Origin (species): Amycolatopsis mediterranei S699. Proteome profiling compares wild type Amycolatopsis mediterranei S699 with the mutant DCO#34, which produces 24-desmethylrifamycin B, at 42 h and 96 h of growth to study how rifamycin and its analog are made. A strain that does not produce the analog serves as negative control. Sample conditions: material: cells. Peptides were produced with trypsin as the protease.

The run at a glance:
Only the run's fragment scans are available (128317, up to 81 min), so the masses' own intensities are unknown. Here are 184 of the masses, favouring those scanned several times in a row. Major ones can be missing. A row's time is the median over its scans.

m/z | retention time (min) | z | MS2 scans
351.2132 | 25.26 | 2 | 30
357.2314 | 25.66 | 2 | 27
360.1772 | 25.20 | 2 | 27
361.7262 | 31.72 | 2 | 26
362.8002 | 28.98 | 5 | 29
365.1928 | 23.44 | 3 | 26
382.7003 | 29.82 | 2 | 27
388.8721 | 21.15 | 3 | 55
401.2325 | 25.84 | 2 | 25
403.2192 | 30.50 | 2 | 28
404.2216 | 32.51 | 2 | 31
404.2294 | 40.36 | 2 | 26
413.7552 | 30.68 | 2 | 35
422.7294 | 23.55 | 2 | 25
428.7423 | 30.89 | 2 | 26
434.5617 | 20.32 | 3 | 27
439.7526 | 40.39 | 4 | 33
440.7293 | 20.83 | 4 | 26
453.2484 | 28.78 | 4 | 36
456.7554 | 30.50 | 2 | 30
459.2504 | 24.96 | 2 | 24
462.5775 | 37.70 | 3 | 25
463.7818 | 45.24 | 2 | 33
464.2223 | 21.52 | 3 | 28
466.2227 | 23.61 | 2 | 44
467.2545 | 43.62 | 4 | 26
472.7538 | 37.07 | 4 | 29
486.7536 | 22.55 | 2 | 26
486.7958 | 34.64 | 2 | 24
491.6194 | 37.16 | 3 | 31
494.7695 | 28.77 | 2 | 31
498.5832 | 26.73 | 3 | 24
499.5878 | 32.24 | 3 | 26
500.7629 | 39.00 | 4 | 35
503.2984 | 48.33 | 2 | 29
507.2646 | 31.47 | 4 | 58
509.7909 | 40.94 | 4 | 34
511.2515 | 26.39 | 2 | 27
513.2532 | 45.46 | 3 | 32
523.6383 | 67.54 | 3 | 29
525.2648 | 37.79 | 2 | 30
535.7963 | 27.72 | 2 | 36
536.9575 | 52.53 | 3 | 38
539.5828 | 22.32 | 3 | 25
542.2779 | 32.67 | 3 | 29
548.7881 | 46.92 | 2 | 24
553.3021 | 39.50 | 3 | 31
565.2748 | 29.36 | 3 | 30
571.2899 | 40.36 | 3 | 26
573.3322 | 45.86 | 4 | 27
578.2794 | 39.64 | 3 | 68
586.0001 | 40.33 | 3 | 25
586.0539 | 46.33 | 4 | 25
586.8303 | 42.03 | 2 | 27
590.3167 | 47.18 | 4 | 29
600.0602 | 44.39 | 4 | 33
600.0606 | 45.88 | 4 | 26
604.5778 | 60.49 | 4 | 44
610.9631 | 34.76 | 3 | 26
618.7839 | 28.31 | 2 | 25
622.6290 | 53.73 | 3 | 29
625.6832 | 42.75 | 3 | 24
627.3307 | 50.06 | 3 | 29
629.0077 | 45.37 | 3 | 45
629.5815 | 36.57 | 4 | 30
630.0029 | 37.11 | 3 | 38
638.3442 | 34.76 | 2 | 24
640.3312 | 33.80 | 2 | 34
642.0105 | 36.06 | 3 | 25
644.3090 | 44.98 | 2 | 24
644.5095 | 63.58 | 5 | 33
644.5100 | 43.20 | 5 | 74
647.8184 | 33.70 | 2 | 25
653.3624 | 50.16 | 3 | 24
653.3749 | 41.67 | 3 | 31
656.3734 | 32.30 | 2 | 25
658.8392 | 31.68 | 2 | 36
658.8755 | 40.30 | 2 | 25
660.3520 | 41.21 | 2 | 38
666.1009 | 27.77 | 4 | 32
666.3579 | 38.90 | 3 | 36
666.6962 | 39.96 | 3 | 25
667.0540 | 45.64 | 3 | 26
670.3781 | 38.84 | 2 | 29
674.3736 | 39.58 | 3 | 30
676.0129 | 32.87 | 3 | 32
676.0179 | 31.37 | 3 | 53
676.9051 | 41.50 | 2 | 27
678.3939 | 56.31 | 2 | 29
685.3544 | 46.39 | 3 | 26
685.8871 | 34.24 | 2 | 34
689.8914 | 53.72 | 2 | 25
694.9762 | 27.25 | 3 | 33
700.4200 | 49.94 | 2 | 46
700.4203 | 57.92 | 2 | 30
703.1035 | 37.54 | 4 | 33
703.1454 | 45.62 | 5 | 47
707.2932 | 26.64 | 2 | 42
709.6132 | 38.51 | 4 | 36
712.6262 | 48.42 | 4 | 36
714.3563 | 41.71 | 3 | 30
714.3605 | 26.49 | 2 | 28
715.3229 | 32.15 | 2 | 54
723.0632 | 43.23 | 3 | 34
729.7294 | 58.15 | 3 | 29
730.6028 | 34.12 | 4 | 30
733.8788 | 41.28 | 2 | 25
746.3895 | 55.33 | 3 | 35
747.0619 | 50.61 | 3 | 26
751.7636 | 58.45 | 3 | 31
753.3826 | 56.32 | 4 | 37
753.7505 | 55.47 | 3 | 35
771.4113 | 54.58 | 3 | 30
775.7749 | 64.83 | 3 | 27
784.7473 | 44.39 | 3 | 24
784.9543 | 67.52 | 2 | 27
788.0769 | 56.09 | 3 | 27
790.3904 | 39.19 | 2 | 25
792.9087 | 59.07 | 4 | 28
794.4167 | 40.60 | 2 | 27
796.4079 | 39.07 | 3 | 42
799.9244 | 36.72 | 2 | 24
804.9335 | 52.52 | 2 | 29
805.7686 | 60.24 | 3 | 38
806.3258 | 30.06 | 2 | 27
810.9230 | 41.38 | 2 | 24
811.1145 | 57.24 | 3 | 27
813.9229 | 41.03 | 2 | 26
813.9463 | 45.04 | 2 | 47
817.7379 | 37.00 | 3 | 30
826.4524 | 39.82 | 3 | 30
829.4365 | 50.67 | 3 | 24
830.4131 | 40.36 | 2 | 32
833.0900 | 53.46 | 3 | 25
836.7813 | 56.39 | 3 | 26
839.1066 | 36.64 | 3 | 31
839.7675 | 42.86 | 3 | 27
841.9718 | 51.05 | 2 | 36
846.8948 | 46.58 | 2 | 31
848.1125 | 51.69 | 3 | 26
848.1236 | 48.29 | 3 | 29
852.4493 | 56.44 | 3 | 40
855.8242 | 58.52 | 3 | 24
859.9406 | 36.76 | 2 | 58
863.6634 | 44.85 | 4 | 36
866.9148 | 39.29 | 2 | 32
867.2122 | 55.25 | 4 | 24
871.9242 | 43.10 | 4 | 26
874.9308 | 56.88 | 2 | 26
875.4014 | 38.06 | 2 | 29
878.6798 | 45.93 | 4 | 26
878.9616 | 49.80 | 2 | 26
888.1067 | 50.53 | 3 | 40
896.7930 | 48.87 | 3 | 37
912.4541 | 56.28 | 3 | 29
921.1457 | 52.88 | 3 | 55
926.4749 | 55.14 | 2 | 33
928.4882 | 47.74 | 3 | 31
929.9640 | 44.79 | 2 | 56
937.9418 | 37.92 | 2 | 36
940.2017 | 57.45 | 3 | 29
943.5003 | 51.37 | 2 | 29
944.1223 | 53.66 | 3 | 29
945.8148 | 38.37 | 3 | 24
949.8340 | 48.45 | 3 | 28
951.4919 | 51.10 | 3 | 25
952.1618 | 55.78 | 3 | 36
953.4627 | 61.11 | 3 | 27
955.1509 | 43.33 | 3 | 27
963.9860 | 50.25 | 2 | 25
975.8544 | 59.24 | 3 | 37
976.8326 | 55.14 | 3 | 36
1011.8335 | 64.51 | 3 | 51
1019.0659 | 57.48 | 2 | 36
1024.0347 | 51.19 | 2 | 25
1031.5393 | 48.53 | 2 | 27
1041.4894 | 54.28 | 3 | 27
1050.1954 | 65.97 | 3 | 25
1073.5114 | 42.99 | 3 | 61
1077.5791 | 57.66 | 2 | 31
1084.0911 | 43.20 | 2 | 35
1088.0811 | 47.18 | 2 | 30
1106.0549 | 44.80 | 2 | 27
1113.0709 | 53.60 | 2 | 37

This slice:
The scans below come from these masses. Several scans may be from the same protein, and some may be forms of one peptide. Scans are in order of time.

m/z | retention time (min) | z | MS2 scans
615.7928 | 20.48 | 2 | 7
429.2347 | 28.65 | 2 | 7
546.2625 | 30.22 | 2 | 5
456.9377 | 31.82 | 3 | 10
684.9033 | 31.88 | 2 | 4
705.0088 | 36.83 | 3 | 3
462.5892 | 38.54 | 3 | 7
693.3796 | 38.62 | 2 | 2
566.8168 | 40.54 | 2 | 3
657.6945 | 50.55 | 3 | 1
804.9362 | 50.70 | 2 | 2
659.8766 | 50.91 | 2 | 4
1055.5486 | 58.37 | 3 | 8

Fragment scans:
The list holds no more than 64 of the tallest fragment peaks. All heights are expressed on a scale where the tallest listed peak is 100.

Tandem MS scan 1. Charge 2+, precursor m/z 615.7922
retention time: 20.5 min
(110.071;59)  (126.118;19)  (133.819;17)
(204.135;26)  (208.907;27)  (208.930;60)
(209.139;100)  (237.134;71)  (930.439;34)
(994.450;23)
Proposed peptides:
  HVVQM[+15.9949]ETGEGK - 0.60
  something unlisted - 0.40
Fragment annotation:
110.071 immonium H
204.135 y2
209.139 a2
237.134 b2
994.450 y9

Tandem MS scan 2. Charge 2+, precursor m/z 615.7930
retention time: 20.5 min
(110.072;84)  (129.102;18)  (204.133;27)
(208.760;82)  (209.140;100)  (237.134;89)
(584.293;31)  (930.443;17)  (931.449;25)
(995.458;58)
Proposed peptides:
  HVVQM[+15.9949]ETGEGK - 0.60
  something unlisted - 0.40
Fragment annotation:
110.072 immonium H
129.102 y1-H2O
204.133 y2
209.140 a2
237.134 b2

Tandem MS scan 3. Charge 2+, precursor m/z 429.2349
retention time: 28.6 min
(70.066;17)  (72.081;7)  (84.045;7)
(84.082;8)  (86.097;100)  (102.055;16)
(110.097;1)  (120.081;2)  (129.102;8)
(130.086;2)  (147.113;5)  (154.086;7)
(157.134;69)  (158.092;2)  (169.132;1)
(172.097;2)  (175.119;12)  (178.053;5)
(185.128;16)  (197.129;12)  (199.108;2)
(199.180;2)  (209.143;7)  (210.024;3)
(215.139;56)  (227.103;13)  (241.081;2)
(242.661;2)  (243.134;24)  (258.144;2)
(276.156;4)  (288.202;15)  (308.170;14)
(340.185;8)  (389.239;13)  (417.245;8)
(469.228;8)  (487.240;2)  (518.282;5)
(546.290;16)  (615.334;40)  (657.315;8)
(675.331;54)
Proposed peptides:
  LEPELEK - 0.99
Fragment annotation:
70.066 immonium P
84.045 immonium E-H2O
84.082 immonium K-NH3
86.097 immonium L/I
102.055 immonium E
129.102 y1-H2O
130.086 y1-NH3
147.113 y1
199.108 EP-CO internal
215.139 a2
227.103 EP internal
243.134 b2
258.144 y2-H2O
276.156 y2
308.170 y5 2+
340.185 b3
389.239 y3
469.228 b4
518.282 y4
615.334 y5

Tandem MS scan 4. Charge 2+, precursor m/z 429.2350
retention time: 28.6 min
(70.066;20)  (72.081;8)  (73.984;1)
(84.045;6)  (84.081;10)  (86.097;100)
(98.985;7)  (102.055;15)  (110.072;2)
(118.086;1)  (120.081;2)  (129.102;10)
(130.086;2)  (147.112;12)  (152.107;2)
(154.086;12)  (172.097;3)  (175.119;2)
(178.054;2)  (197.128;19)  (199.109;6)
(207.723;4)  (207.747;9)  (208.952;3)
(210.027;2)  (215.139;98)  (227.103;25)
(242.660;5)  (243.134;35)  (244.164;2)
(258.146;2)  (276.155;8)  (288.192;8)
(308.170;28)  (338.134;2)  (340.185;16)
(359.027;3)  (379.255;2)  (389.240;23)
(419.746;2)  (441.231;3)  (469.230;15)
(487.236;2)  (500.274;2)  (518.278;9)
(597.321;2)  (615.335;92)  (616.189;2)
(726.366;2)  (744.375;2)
Same precursor as scan 3 and at about the same time. The peaks in common include scan 3's b3, b4, y1, y2, y3, y4, y5 and y5 2+.
Proposed peptides:
  LEPELEK - 0.99
Fragment annotation:
70.066 immonium P
84.045 immonium E-H2O
84.081 immonium K-NH3
86.097 immonium L/I
102.055 immonium E
129.102 y1-H2O
130.086 y1-NH3
147.112 y1
199.109 EP-CO internal
215.139 a2
227.103 EP internal
243.134 b2
258.146 y2-H2O
276.155 y2
308.170 y5 2+
340.185 b3
389.240 y3
441.231 a4
469.230 b4
500.274 y4-H2O
518.278 y4
597.321 y5-H2O
615.335 y5
726.366 y6-H2O
744.375 y6

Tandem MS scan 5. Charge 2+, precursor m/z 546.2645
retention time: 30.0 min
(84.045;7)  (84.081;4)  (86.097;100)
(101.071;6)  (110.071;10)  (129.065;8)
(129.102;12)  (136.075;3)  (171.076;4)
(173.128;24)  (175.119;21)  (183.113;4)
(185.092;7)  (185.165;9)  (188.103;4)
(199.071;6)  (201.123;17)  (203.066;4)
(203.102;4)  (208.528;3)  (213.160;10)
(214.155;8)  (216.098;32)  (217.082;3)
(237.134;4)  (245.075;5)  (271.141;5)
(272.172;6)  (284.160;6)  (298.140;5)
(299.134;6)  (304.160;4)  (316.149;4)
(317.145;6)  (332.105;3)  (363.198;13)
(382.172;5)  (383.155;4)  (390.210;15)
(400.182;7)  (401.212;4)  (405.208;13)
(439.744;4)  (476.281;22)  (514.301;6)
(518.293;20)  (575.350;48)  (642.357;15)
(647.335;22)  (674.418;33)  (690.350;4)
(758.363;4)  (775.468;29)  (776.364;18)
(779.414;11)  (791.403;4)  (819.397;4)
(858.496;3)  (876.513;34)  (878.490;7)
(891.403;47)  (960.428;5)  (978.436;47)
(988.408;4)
Proposed peptides:
  LSDEELTER - 0.99
Fragment annotation:
84.045 immonium E-H2O
86.097 immonium L/I
173.128 a2
175.119 y1
183.113 b2-H2O
201.123 b2
203.066 SD internal
217.082 DE-CO internal
245.075 DE internal
298.140 b3-H2O
304.160 y2
316.149 b3
405.208 y3
518.293 y4
647.335 y5
758.363 y6-H2O
891.403 y7
960.428 y8-H2O
978.436 y8
Likely also present: TNTTVVLSTR (2+), giving b2 216.098, b3 317.145, y3 363.198, y4 476.281, y5 575.350, y6 674.418, y7 775.468, y8 876.513

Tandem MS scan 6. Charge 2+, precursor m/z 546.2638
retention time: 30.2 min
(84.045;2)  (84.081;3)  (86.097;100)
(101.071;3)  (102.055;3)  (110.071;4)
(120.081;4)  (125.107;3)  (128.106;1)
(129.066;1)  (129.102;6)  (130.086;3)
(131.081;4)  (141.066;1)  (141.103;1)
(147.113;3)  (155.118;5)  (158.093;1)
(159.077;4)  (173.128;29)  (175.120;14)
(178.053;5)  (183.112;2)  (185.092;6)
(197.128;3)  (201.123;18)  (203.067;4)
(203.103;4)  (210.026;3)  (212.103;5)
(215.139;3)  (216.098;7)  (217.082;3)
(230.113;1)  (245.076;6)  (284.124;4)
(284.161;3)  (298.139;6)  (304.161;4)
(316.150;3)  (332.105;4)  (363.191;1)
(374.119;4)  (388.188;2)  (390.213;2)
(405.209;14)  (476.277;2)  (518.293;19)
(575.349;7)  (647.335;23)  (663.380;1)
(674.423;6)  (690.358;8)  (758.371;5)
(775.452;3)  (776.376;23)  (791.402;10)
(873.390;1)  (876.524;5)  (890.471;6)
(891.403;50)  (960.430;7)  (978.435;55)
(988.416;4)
The same precursor as scan 5 and at about the same time. The peaks in common include that scan's b3, y1, y2, y3, y4, y5, y7 and y8.
Proposed peptides:
  LSDEELTER - 0.99
Fragment annotation:
84.045 immonium E-H2O
86.097 immonium L/I
102.055 immonium E
158.093 y1-NH3
173.128 a2
175.120 y1
183.112 b2-H2O
197.128 LT-H2O internal
201.123 b2
203.067 SD internal
215.139 LT internal
217.082 DE-CO internal
245.076 DE internal
298.139 b3-H2O
304.161 y2
316.150 b3
374.119 DEE internal
405.209 y3
518.293 y4
647.335 y5
758.371 y6-H2O
776.376 y6
873.390 y7-H2O
891.403 y7
960.430 y8-H2O
978.435 y8

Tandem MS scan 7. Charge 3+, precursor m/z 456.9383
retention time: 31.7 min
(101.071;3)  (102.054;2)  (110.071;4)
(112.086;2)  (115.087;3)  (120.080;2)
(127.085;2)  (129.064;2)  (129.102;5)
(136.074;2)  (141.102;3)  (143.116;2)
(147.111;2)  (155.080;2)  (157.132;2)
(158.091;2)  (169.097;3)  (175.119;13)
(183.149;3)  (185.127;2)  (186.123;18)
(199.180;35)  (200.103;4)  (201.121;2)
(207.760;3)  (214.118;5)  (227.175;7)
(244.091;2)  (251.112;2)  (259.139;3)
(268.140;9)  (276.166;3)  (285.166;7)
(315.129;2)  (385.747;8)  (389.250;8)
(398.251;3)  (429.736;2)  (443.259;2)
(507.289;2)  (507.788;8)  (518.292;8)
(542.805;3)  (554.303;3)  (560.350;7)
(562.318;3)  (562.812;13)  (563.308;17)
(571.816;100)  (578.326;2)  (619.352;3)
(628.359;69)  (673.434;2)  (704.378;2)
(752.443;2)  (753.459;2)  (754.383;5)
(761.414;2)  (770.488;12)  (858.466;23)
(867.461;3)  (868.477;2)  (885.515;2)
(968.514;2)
Proposed peptides:
  IIQRPGSVELTR - 0.99
Fragment annotation:
101.071 immonium Q
102.054 immonium E
112.086 immonium R-NH3
127.085 PG-CO internal
155.080 PG internal
158.091 y1-NH3
175.119 y1
186.123 y3-H2O 2+
199.180 a2
227.175 b2
259.139 y2-NH3
276.166 y2
285.166 QR internal
389.250 y3
398.251 IQR internal
429.736 y8 2+
507.788 y9 2+
518.292 y4
562.812 y10-H2O 2+
563.308 y10-NH3 2+
571.816 y10 2+
619.352 y11-H2O 2+
628.359 y11 2+
752.443 b7
761.414 y7
858.466 y8

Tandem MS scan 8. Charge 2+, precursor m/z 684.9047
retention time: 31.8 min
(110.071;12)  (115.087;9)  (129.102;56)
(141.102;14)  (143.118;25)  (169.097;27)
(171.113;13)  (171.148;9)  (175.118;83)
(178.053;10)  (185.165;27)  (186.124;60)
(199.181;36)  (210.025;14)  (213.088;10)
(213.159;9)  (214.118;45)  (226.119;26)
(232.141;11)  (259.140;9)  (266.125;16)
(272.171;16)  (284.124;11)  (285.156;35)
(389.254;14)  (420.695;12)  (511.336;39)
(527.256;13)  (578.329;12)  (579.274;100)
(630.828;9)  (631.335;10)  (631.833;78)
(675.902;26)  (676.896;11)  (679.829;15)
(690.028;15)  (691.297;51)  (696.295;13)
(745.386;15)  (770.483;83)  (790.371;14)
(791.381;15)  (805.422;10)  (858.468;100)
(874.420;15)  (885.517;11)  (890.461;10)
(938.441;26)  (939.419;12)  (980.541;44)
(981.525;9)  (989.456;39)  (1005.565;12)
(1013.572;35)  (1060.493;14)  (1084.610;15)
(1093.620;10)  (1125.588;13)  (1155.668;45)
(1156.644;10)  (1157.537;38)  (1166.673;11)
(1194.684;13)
Same neutral mass as scan 7, in a different charge state and at about the same time. The peaks in common include scan 7's y1, y3 and y8.
Proposed peptides:
  IIQRPGSVELTR - 0.90
Fragment annotation:
175.118 y1
199.181 a2
259.140 y2-NH3
389.254 y3
511.336 b4
675.902 precursor-H2O 2+
858.468 y8
980.541 b9
1093.620 b10
1125.588 y10-NH3
1194.684 b11

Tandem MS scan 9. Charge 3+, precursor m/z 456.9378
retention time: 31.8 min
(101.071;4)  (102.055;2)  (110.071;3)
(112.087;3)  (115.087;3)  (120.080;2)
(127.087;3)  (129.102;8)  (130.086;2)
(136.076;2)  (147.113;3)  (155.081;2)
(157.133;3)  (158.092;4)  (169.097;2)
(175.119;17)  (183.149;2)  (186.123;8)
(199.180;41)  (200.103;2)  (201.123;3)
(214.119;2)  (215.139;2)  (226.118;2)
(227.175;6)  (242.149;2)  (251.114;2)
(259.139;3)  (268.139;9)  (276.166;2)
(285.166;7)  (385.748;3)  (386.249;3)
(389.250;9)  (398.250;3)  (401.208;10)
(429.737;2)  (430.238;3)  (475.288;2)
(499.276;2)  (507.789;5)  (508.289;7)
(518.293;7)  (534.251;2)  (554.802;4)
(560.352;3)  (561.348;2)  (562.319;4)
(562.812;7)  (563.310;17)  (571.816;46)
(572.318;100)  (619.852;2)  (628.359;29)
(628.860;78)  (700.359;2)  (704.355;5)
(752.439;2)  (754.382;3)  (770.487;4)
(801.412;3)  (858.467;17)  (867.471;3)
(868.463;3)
Same precursor as scan 7 and at about the same time. Shared peaks include scan 7's y2, y3, y4, y8, y8 2+, y9 2+, y10 2+ and y11 2+.
Proposed peptides:
  IIQRPGSVELTR - 0.99
Fragment annotation:
101.071 immonium Q
102.055 immonium E
112.087 immonium R-NH3
127.087 PG-CO internal
155.081 PG internal
158.092 y1-NH3
175.119 y1
186.123 y3-H2O 2+
199.180 a2
215.139 LT internal
227.175 b2
242.149 IQ internal
259.139 y2-NH3
276.166 y2
285.166 QR internal
389.250 y3
398.250 IQR internal
429.737 y8 2+
499.276 y9-NH3 2+
507.789 y9 2+
518.293 y4
562.812 y10-H2O 2+
571.816 y10 2+
619.852 y11-NH3 2+
628.359 y11 2+
752.439 b7
858.467 y8

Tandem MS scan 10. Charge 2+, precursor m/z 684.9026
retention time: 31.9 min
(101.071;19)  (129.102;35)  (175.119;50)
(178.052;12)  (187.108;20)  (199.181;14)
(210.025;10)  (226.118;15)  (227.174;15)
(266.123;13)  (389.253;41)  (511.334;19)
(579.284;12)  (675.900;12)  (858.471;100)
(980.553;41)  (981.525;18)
The same neutral mass as scan 9, at another charge and at about the same time. The peaks in common include scan 9's b2, y1, y3 and y8.
Proposed peptides:
  IIQRPGSVELTR - 0.90
Fragment annotation:
101.071 immonium Q
175.119 y1
187.108 SV internal
199.181 a2
227.174 b2
389.253 y3
511.334 b4
675.900 precursor-H2O 2+
858.471 y8
980.553 b9

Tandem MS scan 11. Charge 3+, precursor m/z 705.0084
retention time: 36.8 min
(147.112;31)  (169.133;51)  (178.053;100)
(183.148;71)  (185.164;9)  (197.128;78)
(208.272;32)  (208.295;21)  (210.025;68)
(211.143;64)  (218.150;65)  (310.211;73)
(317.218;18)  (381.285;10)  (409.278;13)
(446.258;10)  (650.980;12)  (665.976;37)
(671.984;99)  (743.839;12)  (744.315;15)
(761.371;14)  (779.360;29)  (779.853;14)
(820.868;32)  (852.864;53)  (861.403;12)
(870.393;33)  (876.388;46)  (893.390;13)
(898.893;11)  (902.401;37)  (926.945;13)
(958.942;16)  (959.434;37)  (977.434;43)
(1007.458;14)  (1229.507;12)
Proposed peptides:
  VPLVM[+15.9949]AGSIDHTDADEEVAK - 0.99
Fragment annotation:
147.112 y1
169.133 a2
183.148 PL-CO internal
197.128 b2
211.143 PL internal
218.150 y2
310.211 b3
317.218 y3
381.285 a4
409.278 b4
446.258 y4
671.984 y19 3+
743.839 y14 2+
761.371 y7
779.360 y15 2+
820.868 y16-CH4SO 2+
852.864 y16 2+
876.388 y8
893.390 y17-H2O 2+
898.893 b17 2+
902.401 y17 2+
926.945 y18-CH4SO 2+
958.942 y18 2+
959.434 y9-H2O
977.434 y9
1007.458 y19 2+
1229.507 y11

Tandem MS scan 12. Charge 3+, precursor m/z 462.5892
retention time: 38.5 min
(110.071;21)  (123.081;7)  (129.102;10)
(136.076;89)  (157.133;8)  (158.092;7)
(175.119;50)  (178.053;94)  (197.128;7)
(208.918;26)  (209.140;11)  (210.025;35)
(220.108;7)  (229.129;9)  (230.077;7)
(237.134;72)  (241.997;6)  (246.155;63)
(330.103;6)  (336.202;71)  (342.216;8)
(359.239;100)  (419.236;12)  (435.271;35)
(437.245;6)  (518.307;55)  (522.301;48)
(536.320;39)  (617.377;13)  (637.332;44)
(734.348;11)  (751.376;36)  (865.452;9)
Proposed peptides:
  VHVVTVNDYLAR - 0.99
Fragment annotation:
110.071 immonium H
136.076 immonium Y
158.092 y1-NH3
175.119 y1
209.140 a2
229.129 y2-NH3
230.077 ND internal
237.134 b2
246.155 y2
336.202 b3
342.216 y3-NH3
359.239 y3
435.271 b4
518.307 b5-H2O
522.301 y4
536.320 b5
617.377 b6-H2O
637.332 y5
734.348 y6-NH3
751.376 y6

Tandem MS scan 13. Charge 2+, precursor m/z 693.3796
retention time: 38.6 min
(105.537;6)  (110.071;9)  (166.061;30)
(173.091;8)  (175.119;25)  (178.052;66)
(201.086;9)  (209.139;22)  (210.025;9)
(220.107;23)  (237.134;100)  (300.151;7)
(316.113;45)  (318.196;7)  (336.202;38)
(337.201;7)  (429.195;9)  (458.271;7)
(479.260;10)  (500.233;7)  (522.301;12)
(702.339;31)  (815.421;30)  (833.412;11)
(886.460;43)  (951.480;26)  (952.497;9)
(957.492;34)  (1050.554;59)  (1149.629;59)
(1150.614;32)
The same neutral mass as scan 12, at another charge and at about the same time. Recurring here: that scan's b2, b3, y1 and y4.
Proposed peptides:
  VHVVTVNDYLAR - 0.99
Fragment annotation:
110.071 immonium H
175.119 y1
209.139 a2
237.134 b2
318.196 b6 2+
336.202 b3
522.301 y4
833.412 y7-NH3
951.480 y8
1050.554 y9
1149.629 y10
Likely also present: AEDLAAIDESPVR (2+), giving b2 201.086, b3 316.113, b4 429.195, y4 458.271, b5 500.233, y6 702.339, y7 815.421, y8 886.460, y9 957.492

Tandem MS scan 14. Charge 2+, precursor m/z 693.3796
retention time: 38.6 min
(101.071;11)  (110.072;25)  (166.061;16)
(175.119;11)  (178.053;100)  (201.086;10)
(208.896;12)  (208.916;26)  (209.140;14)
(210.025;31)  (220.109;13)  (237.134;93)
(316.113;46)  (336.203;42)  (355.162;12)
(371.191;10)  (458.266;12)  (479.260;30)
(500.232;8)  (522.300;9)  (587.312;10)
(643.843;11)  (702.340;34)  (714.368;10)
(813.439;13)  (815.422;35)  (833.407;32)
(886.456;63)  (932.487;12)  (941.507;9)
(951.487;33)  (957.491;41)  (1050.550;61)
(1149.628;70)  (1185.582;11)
Same precursor as scan 13 and at about the same time. The peaks in common include that scan's b2, b3, y1, y4, y8, y9 and y10.
Proposed peptides:
  VHVVTVNDYLAR - 0.99
Fragment annotation:
110.072 immonium H
175.119 y1
209.140 a2
237.134 b2
336.203 b3
522.300 y4
643.843 y11 2+
833.407 y7-NH3
951.487 y8
1050.550 y9
1149.628 y10
Likely also present: AEDLAAIDESPVR (2+), giving b2 201.086, b3 316.113, b5 500.232, y5 587.312, y6 702.340, y7 815.422, y8 886.456

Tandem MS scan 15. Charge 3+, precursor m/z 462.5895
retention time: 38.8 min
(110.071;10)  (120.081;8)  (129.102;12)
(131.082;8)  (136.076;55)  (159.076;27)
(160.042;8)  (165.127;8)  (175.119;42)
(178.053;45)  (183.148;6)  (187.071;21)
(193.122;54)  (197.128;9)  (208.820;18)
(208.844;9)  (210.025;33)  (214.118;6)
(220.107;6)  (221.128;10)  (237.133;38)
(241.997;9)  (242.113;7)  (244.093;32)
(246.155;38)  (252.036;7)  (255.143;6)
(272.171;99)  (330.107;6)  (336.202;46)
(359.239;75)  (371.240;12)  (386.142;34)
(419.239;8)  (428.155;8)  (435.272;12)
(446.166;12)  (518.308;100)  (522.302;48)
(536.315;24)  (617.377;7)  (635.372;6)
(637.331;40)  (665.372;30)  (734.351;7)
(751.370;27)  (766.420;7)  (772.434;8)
Same precursor as scan 12 and at about the same time. Shared peaks include scan 12's b4, b5, y1, y2, y3, y4, y5 and y6.
Proposed peptides:
  VHVVTVNDYLAR - 0.99
Fragment annotation:
110.071 immonium H
136.076 immonium Y
175.119 y1
214.118 VN internal
237.133 b2
246.155 y2
336.202 b3
359.239 y3
435.272 b4
518.308 b5-H2O
522.302 y4
536.315 b5
617.377 b6-H2O
637.331 y5
734.351 y6-NH3
751.370 y6

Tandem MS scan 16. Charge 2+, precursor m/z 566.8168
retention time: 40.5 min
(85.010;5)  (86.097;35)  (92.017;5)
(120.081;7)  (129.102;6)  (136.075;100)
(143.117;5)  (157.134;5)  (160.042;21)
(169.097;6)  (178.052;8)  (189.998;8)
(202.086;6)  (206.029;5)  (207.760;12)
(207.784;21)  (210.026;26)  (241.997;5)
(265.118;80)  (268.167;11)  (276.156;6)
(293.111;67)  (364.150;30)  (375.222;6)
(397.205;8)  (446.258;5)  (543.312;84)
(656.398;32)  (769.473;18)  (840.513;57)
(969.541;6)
Proposed peptides:
  YEALLPAVEK - 0.99
Fragment annotation:
86.097 immonium L/I
129.102 y1-H2O
136.075 immonium Y
169.097 PA internal
265.118 a2
268.167 PAV internal
276.156 y2
293.111 b2
364.150 b3
375.222 y3
397.205 PAVE internal
446.258 y4
543.312 y5
656.398 y6
769.473 y7
840.513 y8

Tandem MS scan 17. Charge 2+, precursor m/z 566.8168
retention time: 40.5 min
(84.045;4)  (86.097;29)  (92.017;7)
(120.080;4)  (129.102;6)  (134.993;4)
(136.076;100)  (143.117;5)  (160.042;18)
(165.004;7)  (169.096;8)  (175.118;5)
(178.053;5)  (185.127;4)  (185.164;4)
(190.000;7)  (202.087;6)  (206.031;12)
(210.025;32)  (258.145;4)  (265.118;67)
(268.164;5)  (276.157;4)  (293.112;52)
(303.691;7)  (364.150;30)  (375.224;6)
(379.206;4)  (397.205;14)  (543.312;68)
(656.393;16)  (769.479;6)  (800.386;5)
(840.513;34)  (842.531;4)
The same precursor as scan 16 and at about the same time. Recurring here: that scan's b2, b3, y2, y3, y5, y6, y7 and y8.
Proposed peptides:
  YEALLPAVEK - 0.99
Fragment annotation:
84.045 immonium E-H2O
86.097 immonium L/I
129.102 y1-H2O
136.076 immonium Y
169.096 PA internal
185.127 AL internal
258.145 y2-H2O
265.118 a2
268.164 PAV internal
276.157 y2
293.112 b2
364.150 b3
375.224 y3
397.205 PAVE internal
543.312 y5
656.393 y6
769.479 y7
840.513 y8

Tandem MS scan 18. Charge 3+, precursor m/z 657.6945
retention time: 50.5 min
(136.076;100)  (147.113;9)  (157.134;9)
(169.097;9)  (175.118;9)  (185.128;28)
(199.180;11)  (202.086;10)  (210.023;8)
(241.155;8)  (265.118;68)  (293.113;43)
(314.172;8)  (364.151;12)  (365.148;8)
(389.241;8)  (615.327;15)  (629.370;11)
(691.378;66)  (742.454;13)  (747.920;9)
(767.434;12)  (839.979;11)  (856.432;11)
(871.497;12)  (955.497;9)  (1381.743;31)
Against scan 16, the neutral mass is about 838.44 Da heavier. Recurring here: that scan's b2 and b3. Shifted by that mass: that scan's y5 to 1381.743 (y12 here).
Proposed peptides:
  YEALLPAVEKLEPELEK - 0.90
Fragment annotation:
136.076 immonium Y
147.113 y1
157.134 AL-CO internal
169.097 PA internal
185.128 AL internal
265.118 a2
293.113 b2
314.172 EAL internal
364.151 b3
389.241 y3
615.327 y5
691.378 y12 2+
747.920 y13 2+
839.979 y15 2+
1381.743 y12

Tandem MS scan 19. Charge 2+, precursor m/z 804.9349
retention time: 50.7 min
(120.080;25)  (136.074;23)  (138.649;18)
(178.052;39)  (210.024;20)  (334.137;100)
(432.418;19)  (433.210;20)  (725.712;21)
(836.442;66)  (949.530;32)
Proposed peptides:
  AFDVQVLGTM[+15.9949]GLLTK - 0.90
Fragment annotation:
120.080 immonium F
334.137 b3
433.210 b4
836.442 y8
949.530 y9

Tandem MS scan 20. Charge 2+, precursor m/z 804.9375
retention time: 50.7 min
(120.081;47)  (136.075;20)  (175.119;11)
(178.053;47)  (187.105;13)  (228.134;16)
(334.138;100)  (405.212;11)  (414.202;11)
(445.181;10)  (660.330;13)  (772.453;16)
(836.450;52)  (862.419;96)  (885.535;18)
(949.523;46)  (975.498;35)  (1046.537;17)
Same precursor as scan 19 and at about the same time. Recurring here: scan 19's b3, y8 and y9.
Proposed peptides:
  AFDVQVLGTM[+15.9949]GLLTK - 0.60
  something unlisted - 0.40
Fragment annotation:
120.081 immonium F
228.134 VQ internal
334.138 b3
660.330 b6
772.453 y8-CH4SO
836.450 y8
885.535 y9-CH4SO
949.523 y9

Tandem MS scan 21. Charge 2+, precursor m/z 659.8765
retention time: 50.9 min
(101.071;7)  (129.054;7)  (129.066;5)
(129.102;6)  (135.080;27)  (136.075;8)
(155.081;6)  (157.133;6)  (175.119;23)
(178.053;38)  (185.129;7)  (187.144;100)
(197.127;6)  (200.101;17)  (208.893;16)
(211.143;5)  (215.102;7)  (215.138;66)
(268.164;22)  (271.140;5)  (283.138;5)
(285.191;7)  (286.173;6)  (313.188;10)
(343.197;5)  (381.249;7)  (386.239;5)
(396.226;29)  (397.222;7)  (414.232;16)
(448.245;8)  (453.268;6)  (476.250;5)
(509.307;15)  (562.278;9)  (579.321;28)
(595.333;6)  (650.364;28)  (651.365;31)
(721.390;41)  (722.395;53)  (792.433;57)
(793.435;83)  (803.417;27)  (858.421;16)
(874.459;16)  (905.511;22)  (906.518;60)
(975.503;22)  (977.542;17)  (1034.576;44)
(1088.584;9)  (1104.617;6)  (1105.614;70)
Proposed peptides:
  TLAGALAAAGYALR - 0.99
Fragment annotation:
101.071 AG-CO internal
129.066 AG internal
136.075 immonium Y
157.133 LA-CO internal
175.119 y1
185.129 LA internal
187.144 a2
197.127 b2-H2O
200.101 AGA internal
215.138 b2
268.164 b3-H2O
271.140 AAAG internal
286.173 b3
313.188 LAGA internal
343.197 b4
386.239 a5
396.226 b5-H2O
414.232 b5
453.268 y9 2+
509.307 b6-H2O
579.321 y5
650.364 y6
651.365 precursor-NH3 2+
721.390 y7
792.433 y8
905.511 y9
1104.617 y12

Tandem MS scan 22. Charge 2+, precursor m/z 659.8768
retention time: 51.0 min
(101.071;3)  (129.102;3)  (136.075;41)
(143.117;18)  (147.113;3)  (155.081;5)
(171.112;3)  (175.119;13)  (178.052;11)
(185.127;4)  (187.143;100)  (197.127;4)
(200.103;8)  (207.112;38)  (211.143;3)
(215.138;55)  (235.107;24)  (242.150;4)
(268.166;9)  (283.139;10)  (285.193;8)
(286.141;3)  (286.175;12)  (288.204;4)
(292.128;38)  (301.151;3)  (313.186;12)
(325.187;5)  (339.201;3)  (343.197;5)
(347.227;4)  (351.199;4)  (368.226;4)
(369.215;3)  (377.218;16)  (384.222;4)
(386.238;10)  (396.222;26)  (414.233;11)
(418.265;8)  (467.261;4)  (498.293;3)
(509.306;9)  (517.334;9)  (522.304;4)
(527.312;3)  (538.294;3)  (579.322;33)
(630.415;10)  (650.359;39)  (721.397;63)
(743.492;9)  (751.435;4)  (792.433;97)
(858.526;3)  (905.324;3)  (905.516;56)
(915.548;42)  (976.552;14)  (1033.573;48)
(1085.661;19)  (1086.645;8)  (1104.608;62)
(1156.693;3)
Same precursor as scan 21 and at about the same time. Shared peaks include scan 21's b5, y1, y5, y6, y7, y8, y9 and y12.
Proposed peptides:
  TLAGALAAAGYALR - 0.99
Fragment annotation:
136.075 immonium Y
175.119 y1
185.127 LA internal
187.143 a2
197.127 b2-H2O
200.103 AGA internal
207.112 YA-CO internal
215.138 b2
235.107 YA internal
242.150 LAG internal
268.166 b3-H2O
286.175 b3
288.204 y2
292.128 AGY internal
313.186 LAGA internal
325.187 b4-H2O
343.197 b4
386.238 a5
396.222 b5-H2O
414.233 b5
509.306 b6-H2O
522.304 y4
527.312 b6
579.322 y5
650.359 y6
721.397 y7
792.433 y8
905.516 y9
976.552 y10
1033.573 y11
1104.608 y12

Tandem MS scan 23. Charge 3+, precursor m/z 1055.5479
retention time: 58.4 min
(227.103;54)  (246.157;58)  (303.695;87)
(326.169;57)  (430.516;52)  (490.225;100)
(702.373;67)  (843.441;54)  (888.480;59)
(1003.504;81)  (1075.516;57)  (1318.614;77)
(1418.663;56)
Proposed peptides:
  LVTSVDDLVQPAPEVAIVDEADSVLVDEAR - 0.60
  something unlisted - 0.40
Fragment annotation:
227.103 PE internal
246.157 y2
326.169 PEV internal
490.225 y4
702.373 y6
843.441 b8
888.480 y8
1003.504 y9
1318.614 y12

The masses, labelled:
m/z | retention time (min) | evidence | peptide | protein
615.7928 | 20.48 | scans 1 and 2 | HVVQM[+15.9949]ETGEGK (uncertain) | secA, if the peptide is right
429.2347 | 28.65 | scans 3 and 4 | LEPELEK | secA
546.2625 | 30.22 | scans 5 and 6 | LSDEELTER | secA
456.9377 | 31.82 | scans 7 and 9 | IIQRPGSVELTR | secA
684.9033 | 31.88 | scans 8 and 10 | IIQRPGSVELTR | secA
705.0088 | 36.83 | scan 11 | VPLVM[+15.9949]AGSIDHTDADEEVAK | secA
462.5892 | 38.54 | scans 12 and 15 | VHVVTVNDYLAR | secA
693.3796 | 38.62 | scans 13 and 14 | VHVVTVNDYLAR | secA
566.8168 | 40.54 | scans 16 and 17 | YEALLPAVEK | secA
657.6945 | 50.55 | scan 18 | YEALLPAVEKLEPELEK | secA
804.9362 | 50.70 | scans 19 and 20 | AFDVQVLGTM[+15.9949]GLLTK | secA
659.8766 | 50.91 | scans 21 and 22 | TLAGALAAAGYALR | secA
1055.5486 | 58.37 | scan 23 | LVTSVDDLVQPAPEVAIVDEADSVLVDEAR (uncertain) | secA, if the peptide is right

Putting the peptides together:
- Scans 3, 4, 5, 6, 7, 8, 9, 10, 11, 12, 13, 14, 15, 16, 17, 18, 19, 21 and 22: 9 peptides of Protein translocase subunit SecA (secA, A0A9R0NSB5). These scans cover residues 15-52, 89-103, 115-128, 132-143 and 227-246 of its 779 residues. Scans 1, 2, 20 and 23 may belong here too.